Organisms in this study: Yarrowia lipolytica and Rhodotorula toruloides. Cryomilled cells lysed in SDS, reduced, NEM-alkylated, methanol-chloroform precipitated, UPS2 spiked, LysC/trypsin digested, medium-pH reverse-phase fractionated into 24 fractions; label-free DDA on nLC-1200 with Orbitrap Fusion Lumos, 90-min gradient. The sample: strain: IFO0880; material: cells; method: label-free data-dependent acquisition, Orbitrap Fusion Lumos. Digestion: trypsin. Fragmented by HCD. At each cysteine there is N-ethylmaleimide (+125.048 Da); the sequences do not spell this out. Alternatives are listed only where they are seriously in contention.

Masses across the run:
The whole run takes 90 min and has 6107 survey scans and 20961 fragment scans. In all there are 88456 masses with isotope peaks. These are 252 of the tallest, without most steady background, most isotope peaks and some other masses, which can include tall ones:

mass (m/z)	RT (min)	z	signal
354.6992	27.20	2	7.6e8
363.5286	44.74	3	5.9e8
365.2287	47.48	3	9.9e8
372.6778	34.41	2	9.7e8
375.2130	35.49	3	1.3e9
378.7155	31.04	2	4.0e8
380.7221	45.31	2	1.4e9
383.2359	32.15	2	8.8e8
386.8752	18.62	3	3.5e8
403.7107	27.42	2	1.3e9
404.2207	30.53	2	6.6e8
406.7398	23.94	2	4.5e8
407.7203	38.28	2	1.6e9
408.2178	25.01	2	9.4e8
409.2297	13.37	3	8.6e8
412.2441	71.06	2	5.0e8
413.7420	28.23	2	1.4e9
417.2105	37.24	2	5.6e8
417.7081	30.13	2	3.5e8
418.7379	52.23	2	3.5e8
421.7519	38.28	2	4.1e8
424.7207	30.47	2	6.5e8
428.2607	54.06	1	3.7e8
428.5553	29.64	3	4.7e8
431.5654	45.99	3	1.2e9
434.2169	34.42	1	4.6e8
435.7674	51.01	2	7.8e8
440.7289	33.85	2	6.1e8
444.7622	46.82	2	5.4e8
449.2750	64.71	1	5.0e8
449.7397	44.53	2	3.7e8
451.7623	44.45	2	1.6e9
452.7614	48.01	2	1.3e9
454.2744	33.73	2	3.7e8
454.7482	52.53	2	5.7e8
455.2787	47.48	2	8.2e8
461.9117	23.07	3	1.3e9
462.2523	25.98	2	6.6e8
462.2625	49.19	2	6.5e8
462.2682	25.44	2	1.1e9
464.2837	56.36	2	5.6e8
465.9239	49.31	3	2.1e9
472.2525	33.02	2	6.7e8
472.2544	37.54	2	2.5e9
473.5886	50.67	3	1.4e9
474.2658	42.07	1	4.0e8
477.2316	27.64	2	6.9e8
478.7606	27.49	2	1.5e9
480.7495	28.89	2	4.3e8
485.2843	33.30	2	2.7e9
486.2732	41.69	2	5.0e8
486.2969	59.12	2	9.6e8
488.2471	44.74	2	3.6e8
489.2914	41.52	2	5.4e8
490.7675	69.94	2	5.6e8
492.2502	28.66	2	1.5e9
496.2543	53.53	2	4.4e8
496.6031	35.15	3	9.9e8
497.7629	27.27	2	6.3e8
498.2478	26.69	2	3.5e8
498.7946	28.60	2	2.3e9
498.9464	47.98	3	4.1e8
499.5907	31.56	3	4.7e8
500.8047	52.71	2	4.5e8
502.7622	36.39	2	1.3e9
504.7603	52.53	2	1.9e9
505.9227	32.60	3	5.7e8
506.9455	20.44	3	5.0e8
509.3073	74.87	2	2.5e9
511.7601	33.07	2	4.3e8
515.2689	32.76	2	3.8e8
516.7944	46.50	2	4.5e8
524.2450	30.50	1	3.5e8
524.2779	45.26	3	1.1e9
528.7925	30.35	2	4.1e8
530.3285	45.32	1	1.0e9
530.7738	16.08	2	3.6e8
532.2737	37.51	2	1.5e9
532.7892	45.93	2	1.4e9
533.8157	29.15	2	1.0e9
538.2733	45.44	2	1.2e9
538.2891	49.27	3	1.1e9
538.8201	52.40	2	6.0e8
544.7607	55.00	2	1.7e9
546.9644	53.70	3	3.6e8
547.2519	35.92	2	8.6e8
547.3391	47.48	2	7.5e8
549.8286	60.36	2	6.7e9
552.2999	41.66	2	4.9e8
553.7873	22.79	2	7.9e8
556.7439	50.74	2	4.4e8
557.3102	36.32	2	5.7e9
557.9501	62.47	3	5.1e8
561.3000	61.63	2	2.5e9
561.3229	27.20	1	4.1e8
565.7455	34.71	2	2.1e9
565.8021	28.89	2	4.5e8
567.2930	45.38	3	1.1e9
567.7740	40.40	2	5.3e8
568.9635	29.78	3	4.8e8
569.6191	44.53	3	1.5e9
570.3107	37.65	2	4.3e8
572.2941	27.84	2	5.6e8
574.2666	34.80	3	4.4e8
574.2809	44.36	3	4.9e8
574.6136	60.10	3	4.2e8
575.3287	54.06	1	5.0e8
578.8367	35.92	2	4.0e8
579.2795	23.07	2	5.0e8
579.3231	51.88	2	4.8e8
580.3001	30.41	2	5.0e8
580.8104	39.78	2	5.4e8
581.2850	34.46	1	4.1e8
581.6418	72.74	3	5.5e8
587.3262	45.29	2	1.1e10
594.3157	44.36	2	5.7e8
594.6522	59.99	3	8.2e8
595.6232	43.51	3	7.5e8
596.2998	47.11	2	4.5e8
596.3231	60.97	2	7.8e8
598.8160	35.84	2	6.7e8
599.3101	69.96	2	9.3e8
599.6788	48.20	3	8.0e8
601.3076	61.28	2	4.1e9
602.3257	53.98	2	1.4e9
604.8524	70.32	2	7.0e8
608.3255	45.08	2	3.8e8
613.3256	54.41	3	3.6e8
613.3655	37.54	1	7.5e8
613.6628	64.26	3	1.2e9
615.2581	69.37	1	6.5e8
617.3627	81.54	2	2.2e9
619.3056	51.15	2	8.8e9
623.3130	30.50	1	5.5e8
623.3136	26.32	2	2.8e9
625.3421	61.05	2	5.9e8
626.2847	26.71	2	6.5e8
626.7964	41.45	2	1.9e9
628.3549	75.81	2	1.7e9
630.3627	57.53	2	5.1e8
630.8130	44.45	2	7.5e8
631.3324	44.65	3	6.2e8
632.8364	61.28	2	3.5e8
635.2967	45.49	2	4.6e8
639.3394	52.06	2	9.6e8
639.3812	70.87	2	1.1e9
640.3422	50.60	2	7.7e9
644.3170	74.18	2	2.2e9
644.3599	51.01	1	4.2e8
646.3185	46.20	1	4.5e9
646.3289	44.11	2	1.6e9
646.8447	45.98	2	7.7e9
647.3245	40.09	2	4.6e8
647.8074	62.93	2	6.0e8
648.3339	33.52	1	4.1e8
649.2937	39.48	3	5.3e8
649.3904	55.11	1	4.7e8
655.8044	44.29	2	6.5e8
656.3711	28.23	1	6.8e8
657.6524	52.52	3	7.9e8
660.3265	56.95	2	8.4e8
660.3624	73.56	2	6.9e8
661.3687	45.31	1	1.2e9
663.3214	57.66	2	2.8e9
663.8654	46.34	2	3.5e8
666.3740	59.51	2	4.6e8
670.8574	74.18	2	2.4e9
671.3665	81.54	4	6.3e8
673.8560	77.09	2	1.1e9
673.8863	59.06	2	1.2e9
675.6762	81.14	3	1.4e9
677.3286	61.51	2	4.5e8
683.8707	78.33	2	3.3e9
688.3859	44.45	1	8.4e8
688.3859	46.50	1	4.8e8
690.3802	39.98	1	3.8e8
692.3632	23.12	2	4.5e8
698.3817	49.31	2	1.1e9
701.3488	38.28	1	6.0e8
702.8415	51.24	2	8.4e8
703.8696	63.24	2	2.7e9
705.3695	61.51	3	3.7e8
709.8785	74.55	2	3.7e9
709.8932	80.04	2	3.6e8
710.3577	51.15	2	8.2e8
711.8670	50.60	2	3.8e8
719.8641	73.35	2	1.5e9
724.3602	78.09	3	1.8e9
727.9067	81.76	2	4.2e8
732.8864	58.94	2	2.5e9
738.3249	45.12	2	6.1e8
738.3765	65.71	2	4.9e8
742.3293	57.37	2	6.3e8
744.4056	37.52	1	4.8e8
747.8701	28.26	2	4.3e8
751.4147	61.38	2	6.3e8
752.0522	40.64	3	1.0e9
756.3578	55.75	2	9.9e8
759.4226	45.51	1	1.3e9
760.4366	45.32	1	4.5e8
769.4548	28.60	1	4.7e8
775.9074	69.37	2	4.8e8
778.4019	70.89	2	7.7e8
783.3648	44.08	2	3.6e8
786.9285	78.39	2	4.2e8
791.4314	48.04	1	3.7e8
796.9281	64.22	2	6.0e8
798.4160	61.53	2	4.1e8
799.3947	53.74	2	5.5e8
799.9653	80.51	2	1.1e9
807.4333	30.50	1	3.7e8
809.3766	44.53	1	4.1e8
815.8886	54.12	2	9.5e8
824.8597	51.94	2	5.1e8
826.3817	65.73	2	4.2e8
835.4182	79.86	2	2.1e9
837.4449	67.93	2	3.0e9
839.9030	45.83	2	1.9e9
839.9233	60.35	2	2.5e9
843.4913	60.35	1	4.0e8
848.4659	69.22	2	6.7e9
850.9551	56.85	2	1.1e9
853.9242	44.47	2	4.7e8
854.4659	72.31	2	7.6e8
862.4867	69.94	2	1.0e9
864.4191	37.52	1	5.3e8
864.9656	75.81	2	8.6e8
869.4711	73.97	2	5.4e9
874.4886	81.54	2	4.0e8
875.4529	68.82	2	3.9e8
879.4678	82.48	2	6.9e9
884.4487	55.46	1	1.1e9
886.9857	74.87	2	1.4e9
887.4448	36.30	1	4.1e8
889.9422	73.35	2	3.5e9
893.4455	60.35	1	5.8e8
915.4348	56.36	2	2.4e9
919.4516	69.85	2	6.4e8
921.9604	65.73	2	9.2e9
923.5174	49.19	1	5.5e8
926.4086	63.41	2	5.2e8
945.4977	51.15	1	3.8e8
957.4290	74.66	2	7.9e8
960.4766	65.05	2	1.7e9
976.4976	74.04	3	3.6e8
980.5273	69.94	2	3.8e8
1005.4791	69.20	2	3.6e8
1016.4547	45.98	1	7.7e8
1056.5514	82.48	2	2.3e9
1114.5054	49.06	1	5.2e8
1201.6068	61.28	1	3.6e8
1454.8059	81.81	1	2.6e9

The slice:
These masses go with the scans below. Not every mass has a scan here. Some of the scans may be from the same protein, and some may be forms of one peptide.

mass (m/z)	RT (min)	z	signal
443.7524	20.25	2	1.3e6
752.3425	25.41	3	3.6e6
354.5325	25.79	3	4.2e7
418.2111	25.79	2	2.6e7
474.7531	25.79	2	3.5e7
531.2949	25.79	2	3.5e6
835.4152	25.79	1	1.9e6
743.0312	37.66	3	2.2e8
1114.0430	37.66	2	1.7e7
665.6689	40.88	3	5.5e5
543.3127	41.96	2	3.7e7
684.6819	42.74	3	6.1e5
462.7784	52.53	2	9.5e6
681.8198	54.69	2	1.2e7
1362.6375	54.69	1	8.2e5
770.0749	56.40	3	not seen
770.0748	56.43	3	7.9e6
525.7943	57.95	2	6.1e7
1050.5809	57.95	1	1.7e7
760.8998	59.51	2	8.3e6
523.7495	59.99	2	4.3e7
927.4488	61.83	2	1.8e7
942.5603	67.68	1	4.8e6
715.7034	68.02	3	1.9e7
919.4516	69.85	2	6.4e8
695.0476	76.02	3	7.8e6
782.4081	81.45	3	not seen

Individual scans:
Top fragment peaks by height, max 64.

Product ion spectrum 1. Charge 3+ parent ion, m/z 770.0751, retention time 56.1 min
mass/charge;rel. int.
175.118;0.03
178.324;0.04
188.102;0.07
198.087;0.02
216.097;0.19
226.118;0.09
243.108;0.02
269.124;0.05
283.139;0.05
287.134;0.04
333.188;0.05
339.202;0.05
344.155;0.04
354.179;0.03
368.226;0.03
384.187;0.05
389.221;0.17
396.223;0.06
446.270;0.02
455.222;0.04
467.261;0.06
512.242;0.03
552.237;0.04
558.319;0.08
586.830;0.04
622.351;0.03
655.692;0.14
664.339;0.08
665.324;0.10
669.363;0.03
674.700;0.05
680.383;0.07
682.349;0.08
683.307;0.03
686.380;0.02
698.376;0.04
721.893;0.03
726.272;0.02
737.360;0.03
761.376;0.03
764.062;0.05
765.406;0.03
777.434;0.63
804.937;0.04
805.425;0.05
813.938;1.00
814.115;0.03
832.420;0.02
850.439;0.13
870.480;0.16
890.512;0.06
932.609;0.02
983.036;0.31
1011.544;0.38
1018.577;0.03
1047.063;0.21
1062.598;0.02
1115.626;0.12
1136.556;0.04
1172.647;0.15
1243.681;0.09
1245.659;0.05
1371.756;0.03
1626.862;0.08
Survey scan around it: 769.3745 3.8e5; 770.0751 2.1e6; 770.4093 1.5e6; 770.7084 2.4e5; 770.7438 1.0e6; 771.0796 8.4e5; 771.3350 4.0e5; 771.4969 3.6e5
Plausible peptides: {"NTAGPQLPSAQAGPQLPPHLSAR": "99%"}
Protein: DUF3752 domain-containing protein (FGENESH: predicted gene_6.122, A0A0K3CC91)
Matched peaks: y_1+ at 175.12, a_2+ at 188.10, b_2-H2O+ at 198.09, b_2+ at 216.10, internal PQ at 226.12, b_3-H2O+ at 269.12, internal GPQ at 283.14, b_3+ at 287.13, y_3+ at 333.19, internal PQL at 339.20, b_4+ at 344.16, internal AGPQ at 354.18, internal PSAQ at 384.19, y_7++ at 389.22, internal GPQL at 396.22, y_4+ at 446.27, internal PSAQA at 455.22, internal PSAQAG at 512.24, b_6-NH3+ at 552.24, y_10++ at 558.32, y_11++ at 586.83, y_12++ at 622.35, b_7-H2O+ at 664.34, b_7-NH3+ at 665.32, y_20+++ at 674.70, y_6+ at 680.38, b_7+ at 682.35, y_13++ at 686.38, y_21+++ at 698.38, y_14++ at 721.89, p-H2O+++ at 764.06, y_15++ at 765.41, y_7+ at 777.43, y_16-H2O++ at 804.94, y_16-NH3++ at 805.43, y_16++ at 813.94, y_17++ at 870.48, y_8+ at 890.51, y_19++ at 983.04, y_20++ at 1011.54, y_9+ at 1018.58, y_21++ at 1047.06, y_10+ at 1115.63, b_12+ at 1136.56, y_11+ at 1172.65, y_12+ at 1243.68, y_13+ at 1371.76, y_16+ at 1626.86

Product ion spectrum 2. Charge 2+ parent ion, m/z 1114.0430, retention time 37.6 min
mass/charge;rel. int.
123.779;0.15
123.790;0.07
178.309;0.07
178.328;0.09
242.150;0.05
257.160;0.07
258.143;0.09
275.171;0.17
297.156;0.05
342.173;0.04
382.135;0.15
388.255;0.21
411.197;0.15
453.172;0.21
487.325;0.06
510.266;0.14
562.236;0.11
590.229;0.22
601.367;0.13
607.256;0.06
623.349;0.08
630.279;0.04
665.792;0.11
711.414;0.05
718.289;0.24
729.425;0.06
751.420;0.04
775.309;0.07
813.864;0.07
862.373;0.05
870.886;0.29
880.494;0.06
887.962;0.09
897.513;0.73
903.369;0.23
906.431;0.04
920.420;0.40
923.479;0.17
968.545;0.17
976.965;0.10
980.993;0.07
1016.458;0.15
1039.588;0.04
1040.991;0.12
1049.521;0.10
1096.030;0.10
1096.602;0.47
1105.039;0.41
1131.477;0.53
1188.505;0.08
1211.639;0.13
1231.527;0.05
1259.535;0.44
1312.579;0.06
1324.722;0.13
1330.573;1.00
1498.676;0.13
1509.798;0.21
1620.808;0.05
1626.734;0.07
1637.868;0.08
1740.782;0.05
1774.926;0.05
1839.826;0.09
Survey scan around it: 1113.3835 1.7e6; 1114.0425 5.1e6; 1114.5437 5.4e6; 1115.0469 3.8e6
Plausible peptides: {"[+42.0106]-SHDAHQGQLDGAAPAQNVIQK": "99%"}
Protein: BY PROTMAP: gi|472586028|gb|EMS23570.1| septin AspB [Rhodosporidium toruloides NP11] gi|647395569|emb|CDR37087.1| RHTO0S02e10594g1_1 [Rhodosporidium toruloides] (FGENESH: predicted gene_1.117, A0A0K3CAT7)
Matched peaks: internal QL at 242.15, y_2-H2O+ at 257.16, y_2-NH3+ at 258.14, y_2+ at 275.17, internal PAQ at 297.16, b_3+ at 382.14, y_3+ at 388.26, internal PAQN at 411.20, b_4+ at 453.17, y_4+ at 487.33, internal PAQNV at 510.27, a_5+ at 562.24, b_5+ at 590.23, y_5+ at 601.37, internal PAQNVI at 623.35, b_12++ at 630.28, b_13++ at 665.79, b_6+ at 718.29, y_6+ at 729.43, b_7+ at 775.31, b_16++ at 813.86, b_17-NH3++ at 862.37, b_17++ at 870.89, y_8-NH3+ at 880.49, y_17++ at 887.96, y_8+ at 897.51, b_8+ at 903.37, b_18++ at 920.42, y_18++ at 923.48, y_9+ at 968.55, b_19++ at 976.97, y_19++ at 980.99, b_9+ at 1016.46, y_10+ at 1039.59, b_20++ at 1040.99, y_20++ at 1049.52, y_11+ at 1096.60, p-H2O++ at 1105.04, b_10+ at 1131.48, b_11+ at 1188.51, y_12+ at 1211.64, b_12+ at 1259.54, y_13+ at 1324.72, b_13+ at 1330.57, b_15+ at 1498.68, y_15+ at 1509.80, b_16+ at 1626.73, y_16+ at 1637.87, b_17+ at 1740.78, y_17+ at 1774.93, b_18+ at 1839.83

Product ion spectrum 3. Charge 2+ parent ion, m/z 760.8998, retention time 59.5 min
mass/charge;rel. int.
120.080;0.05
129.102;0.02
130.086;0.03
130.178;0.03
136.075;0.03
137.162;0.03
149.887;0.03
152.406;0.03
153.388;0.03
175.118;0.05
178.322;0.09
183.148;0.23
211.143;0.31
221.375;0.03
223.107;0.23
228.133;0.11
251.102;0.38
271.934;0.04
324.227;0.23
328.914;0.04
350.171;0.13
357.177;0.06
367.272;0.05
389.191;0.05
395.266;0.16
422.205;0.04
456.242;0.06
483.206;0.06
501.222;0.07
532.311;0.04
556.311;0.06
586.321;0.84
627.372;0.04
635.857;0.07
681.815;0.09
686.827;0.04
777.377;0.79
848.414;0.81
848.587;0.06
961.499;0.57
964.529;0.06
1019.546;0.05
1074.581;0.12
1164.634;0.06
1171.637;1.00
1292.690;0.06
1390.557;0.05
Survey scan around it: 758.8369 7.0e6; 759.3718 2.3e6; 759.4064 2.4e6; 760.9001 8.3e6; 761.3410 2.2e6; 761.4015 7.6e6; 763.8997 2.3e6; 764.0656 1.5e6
Plausible peptides: {"SYVPLIAPSTSTER": "99%"}
Protein: Tryptophan synthase (FGENESH: predicted gene_1.799, A0A0K3C7V9)
Matched peaks: immonium Y at 136.08, y_1+ at 175.12, internal PL-CO at 183.15, internal PL at 211.14, a_2+ at 223.11, b_2+ at 251.10, internal PLI at 324.23, b_3+ at 350.17, internal APST at 357.18, y_7++ at 389.19, internal PLIA at 395.27, y_11++ at 586.32, y_12++ at 635.86, y_7+ at 777.38, y_8+ at 848.41, y_9+ at 961.50, y_10+ at 1074.58, y_11+ at 1171.64

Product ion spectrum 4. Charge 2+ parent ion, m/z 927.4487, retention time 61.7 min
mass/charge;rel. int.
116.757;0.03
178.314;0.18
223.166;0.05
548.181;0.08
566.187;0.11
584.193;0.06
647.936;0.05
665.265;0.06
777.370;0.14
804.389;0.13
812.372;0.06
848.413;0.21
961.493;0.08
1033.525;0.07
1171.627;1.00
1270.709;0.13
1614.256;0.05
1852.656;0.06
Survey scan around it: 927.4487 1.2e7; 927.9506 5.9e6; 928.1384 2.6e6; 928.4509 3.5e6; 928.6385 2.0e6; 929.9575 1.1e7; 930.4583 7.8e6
Relative to scan 3, this peptide measures about 333.10 Da heavier. Recurring here: scan 3's y_7+, y_8+, y_9+ and y_11+. Shifted by that mass: scan 3's b_2+ to 584.19 (b_5+ here).
Plausible peptides: {"EGM[+15.9949]SYVPLIAPSTSTER": "90%"}
Protein: Tryptophan synthase (FGENESH: predicted gene_1.799, A0A0K3C7V9)
Matched peaks: b_5-H2O+ at 566.19, b_5+ at 584.19, b_6-H2O+ at 665.27, y_7+ at 777.37, y_8+ at 848.41, y_9+ at 961.49, y_11+ at 1171.63, y_12+ at 1270.71

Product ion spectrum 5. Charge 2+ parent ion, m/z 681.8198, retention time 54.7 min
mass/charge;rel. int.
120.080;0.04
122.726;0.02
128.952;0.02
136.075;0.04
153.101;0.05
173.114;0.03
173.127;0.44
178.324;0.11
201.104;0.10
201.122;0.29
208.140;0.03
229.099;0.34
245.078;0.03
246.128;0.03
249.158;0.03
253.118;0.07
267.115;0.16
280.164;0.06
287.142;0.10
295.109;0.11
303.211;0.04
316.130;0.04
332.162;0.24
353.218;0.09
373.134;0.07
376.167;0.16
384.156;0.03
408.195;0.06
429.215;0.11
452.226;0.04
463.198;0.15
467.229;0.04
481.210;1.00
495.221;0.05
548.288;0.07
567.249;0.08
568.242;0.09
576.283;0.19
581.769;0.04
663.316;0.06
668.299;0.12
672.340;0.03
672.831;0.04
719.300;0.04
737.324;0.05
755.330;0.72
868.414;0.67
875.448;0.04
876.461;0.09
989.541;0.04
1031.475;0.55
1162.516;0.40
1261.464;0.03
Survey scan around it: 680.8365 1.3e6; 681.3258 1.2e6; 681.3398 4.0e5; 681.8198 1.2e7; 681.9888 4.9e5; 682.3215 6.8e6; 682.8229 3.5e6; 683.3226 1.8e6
Plausible peptides: {"SIMYLSTDNYR": "99%"}
Protein: RHTO0S15e02190g1_1 (RHTO0S_15e02190g, A0A061BIT1)
Matched peaks: immonium Y at 136.08, a_2+ at 173.13, b_2+ at 201.12, internal MY-CO at 267.12, internal MY at 295.11, b_3+ at 332.16, internal IMY at 408.20, y_3+ at 452.23, a_4+ at 467.23, b_4+ at 495.22, y_4+ at 567.25, y_5+ at 668.30, y_6-H2O+ at 737.32, y_6+ at 755.33, y_7+ at 868.41, y_8+ at 1031.48, y_9+ at 1162.52

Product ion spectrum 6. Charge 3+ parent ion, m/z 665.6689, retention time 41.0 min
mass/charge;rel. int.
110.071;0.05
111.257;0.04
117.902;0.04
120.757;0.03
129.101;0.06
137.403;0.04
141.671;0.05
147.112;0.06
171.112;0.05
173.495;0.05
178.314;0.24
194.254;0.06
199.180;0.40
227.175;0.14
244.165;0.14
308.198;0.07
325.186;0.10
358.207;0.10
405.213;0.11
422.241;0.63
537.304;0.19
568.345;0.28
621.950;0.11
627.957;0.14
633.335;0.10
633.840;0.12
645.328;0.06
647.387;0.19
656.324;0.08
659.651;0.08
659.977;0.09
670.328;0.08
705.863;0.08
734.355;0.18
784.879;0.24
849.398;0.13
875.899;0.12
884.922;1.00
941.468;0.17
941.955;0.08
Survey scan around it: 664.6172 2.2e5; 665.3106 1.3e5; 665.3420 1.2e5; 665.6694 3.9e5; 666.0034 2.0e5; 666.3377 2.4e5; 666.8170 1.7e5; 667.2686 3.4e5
Plausible peptides: {"IIAETGAGQHGVATATACAK": "90%"}
Protein: Tryptophan synthase (FGENESH: predicted gene_1.799, A0A0K3C7V9)
Matched peaks: immonium H at 110.07, y_1-H2O+ at 129.10, y_1+ at 147.11, internal VA at 171.11, a_2+ at 199.18, b_2+ at 227.18, b_14-NH3++ at 645.33, y_13++ at 670.33, y_15++ at 734.36, y_16++ at 784.88, y_17++ at 849.40, y_18-H2O++ at 875.90, y_18++ at 884.92, y_19++ at 941.47

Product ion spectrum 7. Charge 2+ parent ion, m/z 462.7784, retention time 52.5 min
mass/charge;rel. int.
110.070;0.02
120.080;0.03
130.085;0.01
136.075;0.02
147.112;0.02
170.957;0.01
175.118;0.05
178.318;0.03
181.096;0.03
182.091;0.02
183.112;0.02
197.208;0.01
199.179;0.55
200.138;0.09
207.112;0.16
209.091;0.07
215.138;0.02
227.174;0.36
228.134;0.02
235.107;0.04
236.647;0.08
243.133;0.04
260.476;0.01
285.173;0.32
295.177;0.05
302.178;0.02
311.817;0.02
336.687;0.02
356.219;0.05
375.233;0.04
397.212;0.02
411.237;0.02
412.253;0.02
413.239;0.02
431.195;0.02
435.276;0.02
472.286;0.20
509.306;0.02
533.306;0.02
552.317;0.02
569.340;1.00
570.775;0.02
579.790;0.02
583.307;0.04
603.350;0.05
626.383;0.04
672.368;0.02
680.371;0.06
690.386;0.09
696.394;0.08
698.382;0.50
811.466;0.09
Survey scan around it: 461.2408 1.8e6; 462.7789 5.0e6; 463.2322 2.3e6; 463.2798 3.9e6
Plausible peptides: {"LLEPPSLR": "99%"}
Protein: dynamin GTPase (FGENESH: predicted gene_9.12, A0A0K3CK64)
Matched peaks: y_1+ at 175.12, a_2+ at 199.18, internal LE-CO at 215.14, b_2+ at 227.17, y_4-NH3++ at 228.13, y_4++ at 236.65, internal LE at 243.13, y_5++ at 285.17, b_3+ at 356.22, y_3+ at 375.23, y_4+ at 472.29, y_5-NH3+ at 552.32, y_5+ at 569.34, y_6-H2O+ at 680.37, y_6+ at 698.38, y_7+ at 811.47

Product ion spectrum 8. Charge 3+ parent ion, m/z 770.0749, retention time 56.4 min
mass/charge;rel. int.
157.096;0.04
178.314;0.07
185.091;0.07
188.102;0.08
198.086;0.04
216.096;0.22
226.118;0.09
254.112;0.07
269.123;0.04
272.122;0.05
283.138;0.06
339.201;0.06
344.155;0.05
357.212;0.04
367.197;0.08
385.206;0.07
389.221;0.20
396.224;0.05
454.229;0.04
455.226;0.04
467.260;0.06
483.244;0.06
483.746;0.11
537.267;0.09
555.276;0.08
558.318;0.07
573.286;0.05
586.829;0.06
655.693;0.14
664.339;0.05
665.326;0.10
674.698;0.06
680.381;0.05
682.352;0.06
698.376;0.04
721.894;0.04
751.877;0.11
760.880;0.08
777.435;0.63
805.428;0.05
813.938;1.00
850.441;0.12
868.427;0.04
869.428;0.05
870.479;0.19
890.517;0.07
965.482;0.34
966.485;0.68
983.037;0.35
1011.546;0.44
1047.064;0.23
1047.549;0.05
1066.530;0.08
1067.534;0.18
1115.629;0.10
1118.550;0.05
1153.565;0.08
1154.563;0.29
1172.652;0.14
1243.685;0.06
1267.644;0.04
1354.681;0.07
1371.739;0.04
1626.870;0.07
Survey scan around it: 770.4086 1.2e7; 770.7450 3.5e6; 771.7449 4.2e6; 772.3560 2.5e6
The same precursor as scan 1 and at about the same time. Shared peaks include that scan's y_16+, y_16++, y_17++, y_19++, y_20++, y_20+++, y_21++ and y_21+++.
Plausible peptides: {"NTAGPQLPSAQAGPQLPPHLSAR": "99%"}
Protein: DUF3752 domain-containing protein (FGENESH: predicted gene_6.122, A0A0K3CC91)
Matched peaks: internal PS-CO at 157.10, internal PS at 185.09, a_2+ at 188.10, b_2-H2O+ at 198.09, b_2+ at 216.10, internal PQ at 226.12, b_3-H2O+ at 269.12, internal GPQ at 283.14, internal PQL at 339.20, b_4+ at 344.16, y_7++ at 389.22, internal GPQL at 396.22, internal PSAQA at 455.23, y_10++ at 558.32, y_11++ at 586.83, b_7-H2O+ at 664.34, b_7-NH3+ at 665.33, y_20+++ at 674.70, y_6+ at 680.38, b_7+ at 682.35, y_21+++ at 698.38, y_14++ at 721.89, y_7+ at 777.44, y_16-NH3++ at 805.43, y_16++ at 813.94, y_17++ at 870.48, y_8+ at 890.52, y_19++ at 983.04, y_20++ at 1011.55, y_21++ at 1047.06, y_10+ at 1115.63, b_12-H2O+ at 1118.55, y_11+ at 1172.65, y_12+ at 1243.69, y_13+ at 1371.74, y_16+ at 1626.87

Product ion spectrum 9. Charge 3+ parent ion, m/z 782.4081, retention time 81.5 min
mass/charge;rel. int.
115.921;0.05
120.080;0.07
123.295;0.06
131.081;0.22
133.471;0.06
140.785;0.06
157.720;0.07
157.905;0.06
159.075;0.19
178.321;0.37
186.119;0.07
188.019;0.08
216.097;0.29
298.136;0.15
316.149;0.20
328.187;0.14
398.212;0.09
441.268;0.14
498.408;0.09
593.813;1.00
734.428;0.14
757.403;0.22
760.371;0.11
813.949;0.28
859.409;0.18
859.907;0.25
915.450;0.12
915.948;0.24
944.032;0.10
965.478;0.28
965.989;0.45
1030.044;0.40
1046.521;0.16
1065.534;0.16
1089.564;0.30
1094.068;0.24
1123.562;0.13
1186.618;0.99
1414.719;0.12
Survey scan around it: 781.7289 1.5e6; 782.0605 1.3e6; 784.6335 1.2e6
Plausible peptides: {"SAGAN[+0.9840]GFIIVDLPPEEAVNFRK": "95%"}
Protein: Tryptophan synthase (FGENESH: predicted gene_1.799, A0A0K3C7V9)
Matched peaks: immonium F at 120.08, a_2+ at 131.08, b_2+ at 159.08, b_3+ at 216.10, internal IVD at 328.19, internal IIVD at 441.27, y_10++ at 593.81, y_6+ at 734.43, y_13++ at 757.40, y_14++ at 813.95, y_16++ at 944.03, y_18++ at 1030.04, b_11+ at 1046.52, y_9+ at 1089.56, y_20++ at 1094.07, y_10+ at 1186.62, y_12+ at 1414.72

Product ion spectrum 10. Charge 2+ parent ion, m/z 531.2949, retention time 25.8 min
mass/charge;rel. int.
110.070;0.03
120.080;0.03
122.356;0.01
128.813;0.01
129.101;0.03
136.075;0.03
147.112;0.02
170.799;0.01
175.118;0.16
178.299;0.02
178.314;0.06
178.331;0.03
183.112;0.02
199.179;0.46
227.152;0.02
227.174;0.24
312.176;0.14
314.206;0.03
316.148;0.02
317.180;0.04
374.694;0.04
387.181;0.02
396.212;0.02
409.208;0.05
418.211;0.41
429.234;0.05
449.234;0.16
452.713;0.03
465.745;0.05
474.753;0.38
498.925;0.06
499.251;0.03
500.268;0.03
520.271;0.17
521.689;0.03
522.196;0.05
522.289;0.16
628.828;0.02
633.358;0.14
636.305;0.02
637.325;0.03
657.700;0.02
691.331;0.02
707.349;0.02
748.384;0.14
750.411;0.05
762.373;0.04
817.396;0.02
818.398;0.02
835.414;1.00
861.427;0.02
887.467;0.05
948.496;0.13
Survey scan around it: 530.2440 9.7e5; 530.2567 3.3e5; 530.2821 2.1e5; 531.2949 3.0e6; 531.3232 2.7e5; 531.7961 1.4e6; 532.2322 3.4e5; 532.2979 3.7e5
Plausible peptides: {"ILSDLAHHR": "99%"}
Protein: BY PROTMAP: gi|472586028|gb|EMS23570.1| septin AspB [Rhodosporidium toruloides NP11] gi|647395569|emb|CDR37087.1| RHTO0S02e10594g1_1 [Rhodosporidium toruloides] (FGENESH: predicted gene_1.117, A0A0K3CAT7)
Matched peaks: immonium H at 110.07, y_1+ at 175.12, a_2+ at 199.18, b_2+ at 227.17, y_2+ at 312.18, b_3+ at 314.21, internal LSD at 316.15, y_5++ at 317.18, y_6++ at 374.69, y_7-H2O++ at 409.21, y_7++ at 418.21, b_4+ at 429.23, y_3+ at 449.23, y_8-H2O++ at 465.75, y_8++ at 474.75, y_4+ at 520.27, p-H2O++ at 522.29, y_5+ at 633.36, y_6+ at 748.38, b_7+ at 750.41, y_7-H2O+ at 817.40, y_7+ at 835.41, b_8+ at 887.47, y_8+ at 948.50

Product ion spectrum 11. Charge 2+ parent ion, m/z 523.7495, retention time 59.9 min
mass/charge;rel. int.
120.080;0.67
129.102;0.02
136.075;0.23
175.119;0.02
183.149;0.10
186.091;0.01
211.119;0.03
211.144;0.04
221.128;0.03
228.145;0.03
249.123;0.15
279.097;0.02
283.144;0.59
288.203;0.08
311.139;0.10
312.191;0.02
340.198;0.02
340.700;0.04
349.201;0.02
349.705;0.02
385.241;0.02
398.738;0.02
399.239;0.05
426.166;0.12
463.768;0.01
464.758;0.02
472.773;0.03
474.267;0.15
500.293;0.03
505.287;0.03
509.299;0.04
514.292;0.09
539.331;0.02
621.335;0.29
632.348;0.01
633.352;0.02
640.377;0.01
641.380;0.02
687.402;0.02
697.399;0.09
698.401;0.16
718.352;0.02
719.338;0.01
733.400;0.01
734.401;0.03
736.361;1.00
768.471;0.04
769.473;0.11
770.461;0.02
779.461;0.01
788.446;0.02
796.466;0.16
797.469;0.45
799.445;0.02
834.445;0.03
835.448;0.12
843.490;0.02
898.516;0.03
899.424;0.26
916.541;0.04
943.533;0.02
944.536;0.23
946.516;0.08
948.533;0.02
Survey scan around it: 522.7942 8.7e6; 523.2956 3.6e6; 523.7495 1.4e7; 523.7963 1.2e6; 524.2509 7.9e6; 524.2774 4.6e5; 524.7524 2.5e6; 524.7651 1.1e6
Plausible peptides: {"FYDFGEIR": "99%"}
Protein: dynamin GTPase (FGENESH: predicted gene_9.12, A0A0K3CK64)
Matched peaks: immonium F at 120.08, immonium Y at 136.08, y_1+ at 175.12, internal YD at 279.10, a_2+ at 283.14, y_2+ at 288.20, b_2+ at 311.14, y_3-H2O+ at 399.24, b_3+ at 426.17, y_4+ at 474.27, y_5+ at 621.34, y_6-H2O+ at 718.35, y_6-NH3+ at 719.34, y_6+ at 736.36, y_7+ at 899.42

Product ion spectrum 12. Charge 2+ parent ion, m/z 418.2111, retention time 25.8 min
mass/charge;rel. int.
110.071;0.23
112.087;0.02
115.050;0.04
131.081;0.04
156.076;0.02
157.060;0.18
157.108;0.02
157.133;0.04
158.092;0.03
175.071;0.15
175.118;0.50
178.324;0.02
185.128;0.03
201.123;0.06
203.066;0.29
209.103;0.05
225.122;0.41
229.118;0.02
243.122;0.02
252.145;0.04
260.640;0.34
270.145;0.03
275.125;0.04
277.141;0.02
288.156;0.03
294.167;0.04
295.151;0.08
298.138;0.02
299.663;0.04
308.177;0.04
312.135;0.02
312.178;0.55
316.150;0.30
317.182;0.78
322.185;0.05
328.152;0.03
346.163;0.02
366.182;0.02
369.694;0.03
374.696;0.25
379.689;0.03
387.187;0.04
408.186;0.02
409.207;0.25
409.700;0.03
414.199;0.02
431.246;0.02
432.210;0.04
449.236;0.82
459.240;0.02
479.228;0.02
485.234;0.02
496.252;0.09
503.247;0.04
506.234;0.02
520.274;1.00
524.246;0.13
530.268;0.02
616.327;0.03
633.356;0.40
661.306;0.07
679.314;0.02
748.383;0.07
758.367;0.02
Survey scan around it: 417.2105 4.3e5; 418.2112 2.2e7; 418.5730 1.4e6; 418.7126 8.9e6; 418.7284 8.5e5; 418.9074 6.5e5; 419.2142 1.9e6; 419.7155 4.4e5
Compared with scan 10, the neutral mass is about 226.17 Da lighter. The two peak together, so the shorter may have broken off the longer in the ion source. Recurring here: scan 10's y_1+, y_2+, y_3+, y_4+, y_5+, y_5++, y_6+ and y_6++. Shifted by that mass: that scan's b_4+ to 203.07 (b_2+ here), b_7+ to 524.25 (b_5+ here), b_8+ to 661.31 (b_6+ here).
Plausible peptides: {"SDLAHHR": "99%"}
Protein: BY PROTMAP: gi|472586028|gb|EMS23570.1| septin AspB [Rhodosporidium toruloides NP11] gi|647395569|emb|CDR37087.1| RHTO0S02e10594g1_1 [Rhodosporidium toruloides] (FGENESH: predicted gene_1.117, A0A0K3CAT7)
Matched peaks: immonium H at 110.07, immonium R-NH3 at 112.09, y_1-H2O+ at 157.11, internal LA-CO at 157.13, y_1-NH3+ at 158.09, a_2+ at 175.07, y_1+ at 175.12, internal LA at 185.13, internal DL-CO at 201.12, b_2+ at 203.07, internal AH at 209.10, internal DL at 229.12, y_4++ at 260.64, internal HH at 275.13, a_3+ at 288.16, y_2-H2O+ at 294.17, y_2-NH3+ at 295.15, b_3-H2O+ at 298.14, y_2+ at 312.18, b_3+ at 316.15, y_5++ at 317.18, internal LAH at 322.19, internal AHH at 346.16, y_6-NH3++ at 366.18, y_6++ at 374.70, b_4+ at 387.19, p-H2O++ at 409.21, p-NH3++ at 409.70, y_3-NH3+ at 432.21, y_3+ at 449.24, a_5+ at 496.25, y_4-NH3+ at 503.25, b_5-H2O+ at 506.23, y_4+ at 520.27, b_5+ at 524.25, y_5-NH3+ at 616.33, y_5+ at 633.36, b_6+ at 661.31, y_6+ at 748.38

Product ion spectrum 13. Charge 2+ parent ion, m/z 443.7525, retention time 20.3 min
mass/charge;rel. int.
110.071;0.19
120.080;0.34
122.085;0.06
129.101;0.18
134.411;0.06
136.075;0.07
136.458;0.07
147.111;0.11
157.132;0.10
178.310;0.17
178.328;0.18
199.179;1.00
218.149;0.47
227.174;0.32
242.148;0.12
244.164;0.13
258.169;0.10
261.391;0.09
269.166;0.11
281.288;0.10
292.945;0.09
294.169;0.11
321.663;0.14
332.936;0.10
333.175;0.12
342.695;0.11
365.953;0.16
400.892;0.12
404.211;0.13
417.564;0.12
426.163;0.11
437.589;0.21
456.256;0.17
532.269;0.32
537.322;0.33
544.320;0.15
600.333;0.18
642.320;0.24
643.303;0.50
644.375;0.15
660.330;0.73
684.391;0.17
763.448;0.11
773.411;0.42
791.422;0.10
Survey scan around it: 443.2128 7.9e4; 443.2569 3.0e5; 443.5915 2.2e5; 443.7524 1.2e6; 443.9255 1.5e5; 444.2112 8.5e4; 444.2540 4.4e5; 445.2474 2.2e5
Plausible peptides: {"LLQQADAK": "99%"}
Protein: dynamin GTPase (FGENESH: predicted gene_9.12, A0A0K3CK64)
Matched peaks: y_1-H2O+ at 129.10, y_1+ at 147.11, a_2+ at 199.18, y_2+ at 218.15, b_2+ at 227.17, internal LQ at 242.15, y_6-H2O++ at 321.66, y_3+ at 333.18, y_4+ at 404.21, y_5+ at 532.27, y_6-H2O+ at 642.32, y_6-NH3+ at 643.30, y_6+ at 660.33, y_7+ at 773.41

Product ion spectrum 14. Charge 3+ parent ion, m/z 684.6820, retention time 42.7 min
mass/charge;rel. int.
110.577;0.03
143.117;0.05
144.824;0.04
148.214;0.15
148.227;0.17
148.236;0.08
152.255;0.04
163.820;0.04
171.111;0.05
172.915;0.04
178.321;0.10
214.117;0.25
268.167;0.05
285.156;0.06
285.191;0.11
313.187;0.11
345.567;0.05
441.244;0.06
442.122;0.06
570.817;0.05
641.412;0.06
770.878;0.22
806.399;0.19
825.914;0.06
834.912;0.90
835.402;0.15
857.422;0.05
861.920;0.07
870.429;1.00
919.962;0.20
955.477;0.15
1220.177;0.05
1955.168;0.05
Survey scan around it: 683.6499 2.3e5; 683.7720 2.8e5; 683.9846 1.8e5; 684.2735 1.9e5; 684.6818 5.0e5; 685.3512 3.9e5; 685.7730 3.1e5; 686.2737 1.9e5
Plausible peptides: {"AAAVAGAGNGAFGEHNPLSGRK": "90%"}
Protein: dynamin GTPase (FGENESH: predicted gene_9.12, A0A0K3CK64)
Matched peaks: internal AV-CO at 143.12, internal AV at 171.11, b_3+ at 214.12, a_4+ at 285.19, b_4+ at 313.19, b_6+ at 441.24, y_15++ at 770.88, y_16++ at 806.40, y_17++ at 834.91, y_18-NH3++ at 861.92, y_18++ at 870.43, y_19++ at 919.96, y_20++ at 955.48

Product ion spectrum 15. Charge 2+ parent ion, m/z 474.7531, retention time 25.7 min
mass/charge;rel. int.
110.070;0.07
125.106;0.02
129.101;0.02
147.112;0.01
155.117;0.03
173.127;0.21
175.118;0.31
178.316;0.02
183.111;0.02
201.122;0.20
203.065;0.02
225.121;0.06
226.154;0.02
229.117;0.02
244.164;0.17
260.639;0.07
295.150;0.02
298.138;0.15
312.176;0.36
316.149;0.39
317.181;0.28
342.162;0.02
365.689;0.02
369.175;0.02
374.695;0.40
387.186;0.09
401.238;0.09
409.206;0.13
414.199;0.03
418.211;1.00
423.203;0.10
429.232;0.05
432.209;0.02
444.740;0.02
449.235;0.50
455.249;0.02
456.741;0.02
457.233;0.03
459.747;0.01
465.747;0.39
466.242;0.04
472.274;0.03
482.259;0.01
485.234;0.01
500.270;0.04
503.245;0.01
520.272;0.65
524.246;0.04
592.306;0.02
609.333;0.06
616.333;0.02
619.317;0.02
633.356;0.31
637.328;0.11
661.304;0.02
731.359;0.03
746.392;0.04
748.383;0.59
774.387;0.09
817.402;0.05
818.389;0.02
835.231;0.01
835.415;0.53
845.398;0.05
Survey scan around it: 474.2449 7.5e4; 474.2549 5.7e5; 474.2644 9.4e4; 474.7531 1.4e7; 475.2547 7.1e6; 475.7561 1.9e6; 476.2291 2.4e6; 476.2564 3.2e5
Relative to scan 10, the neutral mass is about 113.08 Da lighter. The two peak together, so the shorter may have broken off the longer in the ion source. The peaks in common include that scan's y_3+, y_4+, y_5+, y_5++, y_6+, y_6++, y_7+ and y_7++. Moved by the same mass: that scan's b_3+ to 201.12 (b_2+ here), b_4+ to 316.15 (b_3+ here), b_7+ to 637.33 (b_6+ here), b_8+ to 774.39 (b_7+ here).
Plausible peptides: {"LSDLAHHR": "99%"}
Protein: BY PROTMAP: gi|472586028|gb|EMS23570.1| septin AspB [Rhodosporidium toruloides NP11] gi|647395569|emb|CDR37087.1| RHTO0S02e10594g1_1 [Rhodosporidium toruloides] (FGENESH: predicted gene_1.117, A0A0K3CAT7)
Matched peaks: immonium H at 110.07, a_2+ at 173.13, y_1+ at 175.12, b_2-H2O+ at 183.11, b_2+ at 201.12, internal SD at 203.07, internal DL at 229.12, y_4++ at 260.64, y_2-NH3+ at 295.15, b_3-H2O+ at 298.14, y_2+ at 312.18, b_3+ at 316.15, y_5++ at 317.18, y_6-H2O++ at 365.69, y_6++ at 374.70, internal SDLA at 387.19, a_4+ at 401.24, y_7-H2O++ at 409.21, y_7++ at 418.21, b_4+ at 429.23, y_3-NH3+ at 432.21, y_3+ at 449.24, p-H2O++ at 465.75, p-NH3++ at 466.24, a_5+ at 472.27, b_5-H2O+ at 482.26, b_5+ at 500.27, y_4-NH3+ at 503.25, y_4+ at 520.27, a_6+ at 609.33, y_5-NH3+ at 616.33, b_6-H2O+ at 619.32, y_5+ at 633.36, b_6+ at 637.33, y_6-NH3+ at 731.36, a_7+ at 746.39, y_6+ at 748.38, b_7+ at 774.39, y_7-H2O+ at 817.40, y_7-NH3+ at 818.39, y_7+ at 835.42

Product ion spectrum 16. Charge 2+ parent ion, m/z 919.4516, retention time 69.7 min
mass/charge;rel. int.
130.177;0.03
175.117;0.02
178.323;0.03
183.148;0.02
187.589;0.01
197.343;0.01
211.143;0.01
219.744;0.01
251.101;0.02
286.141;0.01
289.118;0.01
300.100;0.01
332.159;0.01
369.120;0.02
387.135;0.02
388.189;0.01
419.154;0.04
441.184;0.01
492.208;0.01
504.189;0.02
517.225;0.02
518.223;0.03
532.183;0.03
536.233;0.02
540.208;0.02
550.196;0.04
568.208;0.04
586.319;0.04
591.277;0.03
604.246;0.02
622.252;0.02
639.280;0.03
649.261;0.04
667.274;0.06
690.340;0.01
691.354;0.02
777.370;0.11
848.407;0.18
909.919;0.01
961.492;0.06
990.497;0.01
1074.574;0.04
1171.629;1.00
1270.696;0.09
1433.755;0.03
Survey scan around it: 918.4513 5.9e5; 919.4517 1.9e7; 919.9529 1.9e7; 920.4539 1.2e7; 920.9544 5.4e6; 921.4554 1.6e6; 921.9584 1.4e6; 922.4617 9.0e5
Compared with scan 4, the neutral mass is about 15.99 Da lighter. The peaks in common include that scan's y_7+, y_8+, y_9+, y_11+ and y_12+. Moved by the same mass: that scan's b_5+ to 568.21.
Plausible peptides: {"EGMSYVPLIAPSTSTER": "98%"}
Protein: Tryptophan synthase (FGENESH: predicted gene_1.799, A0A0K3C7V9)
Matched peaks: y_1+ at 175.12, internal PL-CO at 183.15, internal PL at 211.14, internal SY at 251.10, internal PST at 286.14, b_3-H2O+ at 300.10, b_4-H2O+ at 387.14, a_5+ at 540.21, b_5-H2O+ at 550.20, b_5+ at 568.21, y_11++ at 586.32, a_6+ at 639.28, b_6-H2O+ at 649.26, b_6+ at 667.27, y_7+ at 777.37, y_8+ at 848.41, y_9+ at 961.49, b_9+ at 990.50, y_10+ at 1074.57, y_11+ at 1171.63, y_12+ at 1270.70, y_13+ at 1433.76

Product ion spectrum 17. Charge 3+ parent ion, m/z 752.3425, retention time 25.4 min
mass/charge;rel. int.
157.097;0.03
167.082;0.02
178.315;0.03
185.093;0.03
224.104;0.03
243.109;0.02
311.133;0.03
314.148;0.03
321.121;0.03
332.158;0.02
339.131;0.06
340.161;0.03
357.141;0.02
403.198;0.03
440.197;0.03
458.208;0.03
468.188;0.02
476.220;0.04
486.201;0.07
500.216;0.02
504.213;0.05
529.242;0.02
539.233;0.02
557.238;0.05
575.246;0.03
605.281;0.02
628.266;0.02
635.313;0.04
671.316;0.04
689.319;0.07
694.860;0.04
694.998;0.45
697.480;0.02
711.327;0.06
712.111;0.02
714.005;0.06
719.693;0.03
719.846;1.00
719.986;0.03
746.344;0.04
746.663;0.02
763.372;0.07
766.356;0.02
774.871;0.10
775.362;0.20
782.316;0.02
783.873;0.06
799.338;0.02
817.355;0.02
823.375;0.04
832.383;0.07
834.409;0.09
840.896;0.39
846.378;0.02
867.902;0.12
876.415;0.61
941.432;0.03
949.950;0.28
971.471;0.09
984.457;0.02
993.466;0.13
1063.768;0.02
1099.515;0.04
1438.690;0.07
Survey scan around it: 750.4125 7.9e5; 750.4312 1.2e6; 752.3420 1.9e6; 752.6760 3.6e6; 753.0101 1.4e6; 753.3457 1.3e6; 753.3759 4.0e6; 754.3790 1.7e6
Plausible peptides: {"N[+0.9840]GPSFANQPNQQHAQSSQASR": "98%"}
Protein: dynamin GTPase (FGENESH: predicted gene_9.12, A0A0K3CK64)
Matched peaks: internal PS-CO at 157.10, internal PS-H2O at 167.08, internal PS at 185.09, internal NQ at 243.11, internal ANQ at 314.15, b_4-H2O+ at 339.13, internal NQP at 340.16, b_4+ at 357.14, internal PSFA at 403.20, b_5-H2O+ at 486.20, b_5+ at 504.21, b_6-H2O+ at 557.24, b_6+ at 575.25, internal PNQQH at 605.28, y_6+ at 635.31, y_12++ at 671.32, y_19+++ at 695.00, y_20+++ at 714.01, y_13++ at 719.85, p-H2O+++ at 746.34, p-NH3+++ at 746.66, y_7+ at 763.37, y_14-H2O++ at 774.87, y_14-NH3++ at 775.36, y_14++ at 783.87, b_8-H2O+ at 799.34, b_8+ at 817.36, y_15-NH3++ at 832.38, y_8+ at 834.41, y_15++ at 840.90, y_16-NH3++ at 867.90, y_16++ at 876.42, y_17-NH3++ at 941.43, y_17++ at 949.95, y_9+ at 971.47, y_18-H2O++ at 984.46, y_18++ at 993.47, y_10+ at 1099.52, y_13+ at 1438.69

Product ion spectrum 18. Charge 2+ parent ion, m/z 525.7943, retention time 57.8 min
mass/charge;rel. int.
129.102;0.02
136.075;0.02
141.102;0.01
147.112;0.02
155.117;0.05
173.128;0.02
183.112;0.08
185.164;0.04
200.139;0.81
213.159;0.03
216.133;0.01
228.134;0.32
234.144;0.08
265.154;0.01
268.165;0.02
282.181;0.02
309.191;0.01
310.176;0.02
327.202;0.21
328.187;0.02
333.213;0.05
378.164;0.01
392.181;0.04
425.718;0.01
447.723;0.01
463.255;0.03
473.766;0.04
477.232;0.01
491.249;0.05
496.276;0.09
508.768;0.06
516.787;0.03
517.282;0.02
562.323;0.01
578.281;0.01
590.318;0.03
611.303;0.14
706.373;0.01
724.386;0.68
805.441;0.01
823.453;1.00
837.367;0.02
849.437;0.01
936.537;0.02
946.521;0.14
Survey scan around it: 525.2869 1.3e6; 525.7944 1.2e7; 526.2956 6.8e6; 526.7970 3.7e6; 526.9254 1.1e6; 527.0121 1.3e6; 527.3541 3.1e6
Plausible peptides: {"NLVLDYVSK": "99%"}
Protein: dynamin GTPase (FGENESH: predicted gene_9.12, A0A0K3CK64)
Matched peaks: y_1-H2O+ at 129.10, immonium Y at 136.08, y_1+ at 147.11, internal LV-CO at 185.16, a_2+ at 200.14, internal LV at 213.16, y_2-H2O+ at 216.13, b_2+ at 228.13, y_2+ at 234.14, b_3-H2O+ at 309.19, b_3-NH3+ at 310.18, b_3+ at 327.20, internal VLD at 328.19, y_3+ at 333.21, internal DYV at 378.16, internal LDY at 392.18, internal VLDY at 491.25, y_4+ at 496.28, p-H2O++ at 516.79, p-NH3++ at 517.28, y_5+ at 611.30, y_6-H2O+ at 706.37, y_6+ at 724.39, y_7-H2O+ at 805.44, y_7+ at 823.45, y_8+ at 936.54

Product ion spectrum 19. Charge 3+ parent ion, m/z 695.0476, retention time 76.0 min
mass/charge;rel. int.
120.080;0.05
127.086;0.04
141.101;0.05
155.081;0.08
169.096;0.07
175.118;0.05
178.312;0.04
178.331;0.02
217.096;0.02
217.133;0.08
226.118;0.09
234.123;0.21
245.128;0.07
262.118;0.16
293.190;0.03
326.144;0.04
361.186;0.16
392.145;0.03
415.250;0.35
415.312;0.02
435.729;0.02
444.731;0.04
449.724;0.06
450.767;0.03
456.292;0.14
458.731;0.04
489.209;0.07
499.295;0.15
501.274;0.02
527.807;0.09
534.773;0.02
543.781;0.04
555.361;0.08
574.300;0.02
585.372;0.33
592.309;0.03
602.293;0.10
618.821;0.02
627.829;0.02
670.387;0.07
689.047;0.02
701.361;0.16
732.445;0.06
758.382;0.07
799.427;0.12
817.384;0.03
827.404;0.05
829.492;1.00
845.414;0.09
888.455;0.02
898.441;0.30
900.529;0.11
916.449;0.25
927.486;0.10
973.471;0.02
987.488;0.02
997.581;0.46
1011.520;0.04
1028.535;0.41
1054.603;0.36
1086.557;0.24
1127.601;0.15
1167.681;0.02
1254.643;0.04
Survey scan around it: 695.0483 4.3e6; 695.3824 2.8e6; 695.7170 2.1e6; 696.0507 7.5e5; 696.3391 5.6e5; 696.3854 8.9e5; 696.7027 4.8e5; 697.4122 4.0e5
Plausible peptides: {"STHYLVGSAIGPAPFPTIVR": "99%"}
Protein: Tryptophan synthase (FGENESH: predicted gene_1.799, A0A0K3C7V9)
Matched peaks: immonium F at 120.08, internal GP-CO at 127.09, internal PA-CO at 141.10, internal GP at 155.08, internal PA at 169.10, y_1+ at 175.12, internal PF-CO at 217.13, internal GPA at 226.12, internal PF at 245.13, y_5++ at 293.19, b_3+ at 326.14, y_7++ at 415.25, b_9-H2O++ at 449.72, y_8++ at 450.77, b_9++ at 458.73, b_4+ at 489.21, y_9++ at 499.30, y_10++ at 527.81, b_11-H2O++ at 534.77, b_11++ at 543.78, a_5+ at 574.30, y_5+ at 585.37, b_12++ at 592.31, b_5+ at 602.29, b_13-H2O++ at 618.82, b_13++ at 627.83, p-H2O+++ at 689.05, b_6+ at 701.36, y_6+ at 732.45, b_7+ at 758.38, b_8-H2O+ at 827.40, y_7+ at 829.49, b_8+ at 845.41, a_9+ at 888.46, b_9-H2O+ at 898.44, y_8+ at 900.53, b_9+ at 916.45, y_9+ at 997.58, b_10-H2O+ at 1011.52, y_10+ at 1054.60, b_11+ at 1086.56, y_11+ at 1167.68, b_13+ at 1254.64

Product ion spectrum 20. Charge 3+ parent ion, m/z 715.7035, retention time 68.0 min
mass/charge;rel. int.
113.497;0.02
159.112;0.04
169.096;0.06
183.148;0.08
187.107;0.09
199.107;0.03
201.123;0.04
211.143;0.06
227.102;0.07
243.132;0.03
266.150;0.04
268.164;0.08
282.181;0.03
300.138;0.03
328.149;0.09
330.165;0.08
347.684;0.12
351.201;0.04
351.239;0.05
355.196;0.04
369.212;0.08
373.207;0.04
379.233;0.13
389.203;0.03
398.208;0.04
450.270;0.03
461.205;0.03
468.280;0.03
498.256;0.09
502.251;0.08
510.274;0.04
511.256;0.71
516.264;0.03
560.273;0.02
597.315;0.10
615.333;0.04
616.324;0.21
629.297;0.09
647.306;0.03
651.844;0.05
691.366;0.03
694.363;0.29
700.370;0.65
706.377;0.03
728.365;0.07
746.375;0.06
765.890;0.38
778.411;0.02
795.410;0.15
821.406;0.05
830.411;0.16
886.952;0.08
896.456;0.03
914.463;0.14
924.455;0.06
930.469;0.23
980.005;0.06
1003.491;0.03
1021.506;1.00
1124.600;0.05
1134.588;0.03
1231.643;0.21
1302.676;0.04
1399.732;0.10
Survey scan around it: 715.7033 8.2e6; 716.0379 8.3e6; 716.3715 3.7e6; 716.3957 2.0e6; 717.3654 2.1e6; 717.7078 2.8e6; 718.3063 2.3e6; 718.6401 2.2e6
Plausible peptides: {"VSVSLEMPAPIPETPPTHSR": "99%"}
Protein: mRNA-capping enzyme subunit beta (FGENESH: predicted gene_15.21, A0A0K3CMJ2)
Matched peaks: a_2+ at 159.11, b_2-H2O+ at 169.10, internal PI-CO at 183.15, b_2+ at 187.11, internal TP at 199.11, internal SL at 201.12, internal PI at 211.14, internal PE at 227.10, internal LE at 243.13, internal PAP at 266.15, b_3-H2O+ at 268.16, internal API at 282.18, internal MPA at 300.14, internal PET at 328.15, internal SLE at 330.17, y_6++ at 347.68, b_4-H2O+ at 355.20, b_4+ at 373.21, internal PAPI at 379.23, y_7-H2O++ at 389.20, y_7++ at 398.21, internal SLEM at 461.21, b_5-H2O+ at 468.28, y_9-H2O++ at 502.25, y_9++ at 511.26, y_5+ at 597.32, b_6+ at 615.33, y_11++ at 616.32, y_12++ at 651.84, y_13-H2O++ at 691.37, y_6+ at 694.36, y_13++ at 700.37, b_7-H2O+ at 728.37, b_7+ at 746.38, y_14++ at 765.89, y_7+ at 795.41, y_15-H2O++ at 821.41, y_15++ at 830.41, y_16++ at 886.95, b_9-H2O+ at 896.46, b_9+ at 914.46, y_8+ at 924.46, y_17++ at 930.47, y_18++ at 980.01, y_9-H2O+ at 1003.49, y_9+ at 1021.51, b_11+ at 1124.60, y_10+ at 1134.59, y_11+ at 1231.64, y_12+ at 1302.68, y_13+ at 1399.73

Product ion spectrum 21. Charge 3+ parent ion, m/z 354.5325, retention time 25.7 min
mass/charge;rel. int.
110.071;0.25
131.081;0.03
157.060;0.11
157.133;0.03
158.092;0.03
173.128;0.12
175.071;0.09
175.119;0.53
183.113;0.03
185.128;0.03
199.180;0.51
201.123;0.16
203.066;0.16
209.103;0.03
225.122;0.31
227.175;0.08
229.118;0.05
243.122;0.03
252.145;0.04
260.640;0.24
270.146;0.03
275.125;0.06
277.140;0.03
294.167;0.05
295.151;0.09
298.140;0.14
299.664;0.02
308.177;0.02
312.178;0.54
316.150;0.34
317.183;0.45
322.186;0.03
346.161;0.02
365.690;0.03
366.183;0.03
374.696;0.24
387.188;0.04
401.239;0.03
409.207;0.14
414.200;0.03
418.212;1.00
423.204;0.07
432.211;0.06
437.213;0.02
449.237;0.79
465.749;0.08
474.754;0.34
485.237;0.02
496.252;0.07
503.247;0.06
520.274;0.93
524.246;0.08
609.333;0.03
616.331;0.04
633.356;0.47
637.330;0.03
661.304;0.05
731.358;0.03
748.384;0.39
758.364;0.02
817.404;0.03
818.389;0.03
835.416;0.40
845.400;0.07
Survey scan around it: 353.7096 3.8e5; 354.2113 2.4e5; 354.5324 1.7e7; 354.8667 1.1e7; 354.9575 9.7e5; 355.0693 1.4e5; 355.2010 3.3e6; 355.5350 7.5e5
Same neutral mass as scan 10, at another charge and at about the same time. Recurring here: scan 10's y_4+, y_5+, y_5++, y_6+, y_6++, y_7+, y_7++ and y_8++.
Plausible peptides: {"ILSDLAHHR": "99%"}
Protein: BY PROTMAP: gi|472586028|gb|EMS23570.1| septin AspB [Rhodosporidium toruloides NP11] gi|647395569|emb|CDR37087.1| RHTO0S02e10594g1_1 [Rhodosporidium toruloides] (FGENESH: predicted gene_1.117, A0A0K3CAT7)
Matched peaks: immonium H at 110.07, internal LA-CO at 157.13, y_1-NH3+ at 158.09, internal LS-CO at 173.13, internal SD-CO at 175.07, y_1+ at 175.12, internal LS-H2O at 183.11, internal LA at 185.13, a_2+ at 199.18, internal LS at 201.12, internal SD at 203.07, internal AH at 209.10, y_3++ at 225.12, b_2+ at 227.18, internal DL at 229.12, y_4++ at 260.64, internal HH at 275.13, y_2-H2O+ at 294.17, y_2-NH3+ at 295.15, internal LSD-H2O at 298.14, y_2+ at 312.18, internal LSD at 316.15, y_5++ at 317.18, internal LAH at 322.19, internal AHH at 346.16, y_6-H2O++ at 365.69, y_6-NH3++ at 366.18, y_6++ at 374.70, internal SDLA at 387.19, y_7-H2O++ at 409.21, y_7++ at 418.21, y_3-NH3+ at 432.21, internal DLAH at 437.21, y_3+ at 449.24, y_8-H2O++ at 465.75, y_8++ at 474.75, y_4-NH3+ at 503.25, y_4+ at 520.27, y_5-NH3+ at 616.33, y_5+ at 633.36, y_6-NH3+ at 731.36, y_6+ at 748.38, y_7-H2O+ at 817.40, y_7-NH3+ at 818.39, y_7+ at 835.42

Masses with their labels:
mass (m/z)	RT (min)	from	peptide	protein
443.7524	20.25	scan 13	LLQQADAK	dynamin GTPase (A0A0K3CK64)
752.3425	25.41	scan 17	N[+0.9840]GPSFANQPNQQHAQSSQASR	dynamin GTPase (A0A0K3CK64)
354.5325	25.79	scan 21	ILSDLAHHR	BY PROTMAP: gi|472586028|gb|EMS23570.1| septin AspB [Rhodosporidium toruloides NP11] gi|647395569|emb|CDR37087.1| RHTO0S02e10594g1_1 [Rhodosporidium toruloides] (A0A0K3CAT7)
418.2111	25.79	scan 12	SDLAHHR	BY PROTMAP: gi|472586028|gb|EMS23570.1| septin AspB [Rhodosporidium toruloides NP11] gi|647395569|emb|CDR37087.1| RHTO0S02e10594g1_1 [Rhodosporidium toruloides] (A0A0K3CAT7)
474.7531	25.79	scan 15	LSDLAHHR	BY PROTMAP: gi|472586028|gb|EMS23570.1| septin AspB [Rhodosporidium toruloides NP11] gi|647395569|emb|CDR37087.1| RHTO0S02e10594g1_1 [Rhodosporidium toruloides] (A0A0K3CAT7)
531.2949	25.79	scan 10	ILSDLAHHR	BY PROTMAP: gi|472586028|gb|EMS23570.1| septin AspB [Rhodosporidium toruloides NP11] gi|647395569|emb|CDR37087.1| RHTO0S02e10594g1_1 [Rhodosporidium toruloides] (A0A0K3CAT7)
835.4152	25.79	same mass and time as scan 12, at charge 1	SDLAHHR	BY PROTMAP: gi|472586028|gb|EMS23570.1| septin AspB [Rhodosporidium toruloides NP11] gi|647395569|emb|CDR37087.1| RHTO0S02e10594g1_1 [Rhodosporidium toruloides] (A0A0K3CAT7)
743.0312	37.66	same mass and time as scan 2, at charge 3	[+42.0106]-SHDAHQGQLDGAAPAQNVIQK	BY PROTMAP: gi|472586028|gb|EMS23570.1| septin AspB [Rhodosporidium toruloides NP11] gi|647395569|emb|CDR37087.1| RHTO0S02e10594g1_1 [Rhodosporidium toruloides] (A0A0K3CAT7)
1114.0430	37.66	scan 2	[+42.0106]-SHDAHQGQLDGAAPAQNVIQK	BY PROTMAP: gi|472586028|gb|EMS23570.1| septin AspB [Rhodosporidium toruloides NP11] gi|647395569|emb|CDR37087.1| RHTO0S02e10594g1_1 [Rhodosporidium toruloides] (A0A0K3CAT7)
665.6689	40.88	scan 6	IIAETGAGQHGVATATACAK	Tryptophan synthase (A0A0K3C7V9)
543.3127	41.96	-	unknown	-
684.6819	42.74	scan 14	AAAVAGAGNGAFGEHNPLSGRK	dynamin GTPase (A0A0K3CK64)
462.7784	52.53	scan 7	LLEPPSLR	dynamin GTPase (A0A0K3CK64)
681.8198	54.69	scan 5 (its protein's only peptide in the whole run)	SIMYLSTDNYR	RHTO0S15e02190g1_1 (A0A061BIT1) (rests on one peptide)
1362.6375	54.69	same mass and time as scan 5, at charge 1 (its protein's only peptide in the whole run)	SIMYLSTDNYR	RHTO0S15e02190g1_1 (A0A061BIT1) (rests on one peptide)
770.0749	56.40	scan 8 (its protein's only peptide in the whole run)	NTAGPQLPSAQAGPQLPPHLSAR	DUF3752 domain-containing protein (A0A0K3CC91) (rests on one peptide)
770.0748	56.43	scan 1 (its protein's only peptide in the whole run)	NTAGPQLPSAQAGPQLPPHLSAR	DUF3752 domain-containing protein (A0A0K3CC91) (rests on one peptide)
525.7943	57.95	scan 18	NLVLDYVSK	dynamin GTPase (A0A0K3CK64)
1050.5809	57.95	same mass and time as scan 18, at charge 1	NLVLDYVSK	dynamin GTPase (A0A0K3CK64)
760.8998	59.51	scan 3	SYVPLIAPSTSTER	Tryptophan synthase (A0A0K3C7V9)
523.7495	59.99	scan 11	FYDFGEIR	dynamin GTPase (A0A0K3CK64)
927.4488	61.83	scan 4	EGM[+15.9949]SYVPLIAPSTSTER	Tryptophan synthase (A0A0K3C7V9)
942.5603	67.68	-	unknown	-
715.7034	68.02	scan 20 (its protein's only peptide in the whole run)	VSVSLEMPAPIPETPPTHSR	mRNA-capping enzyme subunit beta (A0A0K3CMJ2) (rests on one peptide)
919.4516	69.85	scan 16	EGMSYVPLIAPSTSTER	Tryptophan synthase (A0A0K3C7V9)
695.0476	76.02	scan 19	STHYLVGSAIGPAPFPTIVR	Tryptophan synthase (A0A0K3C7V9)
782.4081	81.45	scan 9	SAGAN[+0.9840]GFIIVDLPPEEAVNFRK	Tryptophan synthase (A0A0K3C7V9)

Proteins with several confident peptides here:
- Scans 2, 10, 12, 15 and 21: 4 peptides of BY PROTMAP: gi|472586028|gb|EMS23570.1| septin AspB [Rhodosporidium toruloides NP11] gi|647395569|emb|CDR37087.1| RHTO0S02e10594g1_1 [Rhodosporidium toruloides] (FGENESH: predicted gene_1.117, A0A0K3CAT7). These scans cover residues 2-22 and 209-217 of its 422 residues.
- Scans 3, 4, 6, 9, 16 and 19: 5 peptides of Tryptophan synthase (FGENESH: predicted gene_1.799, A0A0K3C7V9). These scans cover residues 121-142, 147-163, 399-418 and 476-495 of its 704 residues.
- Scans 7, 11, 13, 14, 17 and 18: 6 peptides of dynamin GTPase (FGENESH: predicted gene_9.12, A0A0K3CK64). These scans cover residues 126-133, 193-201, 455-462, 550-557, 622-642 and 715-736 of its 862 residues.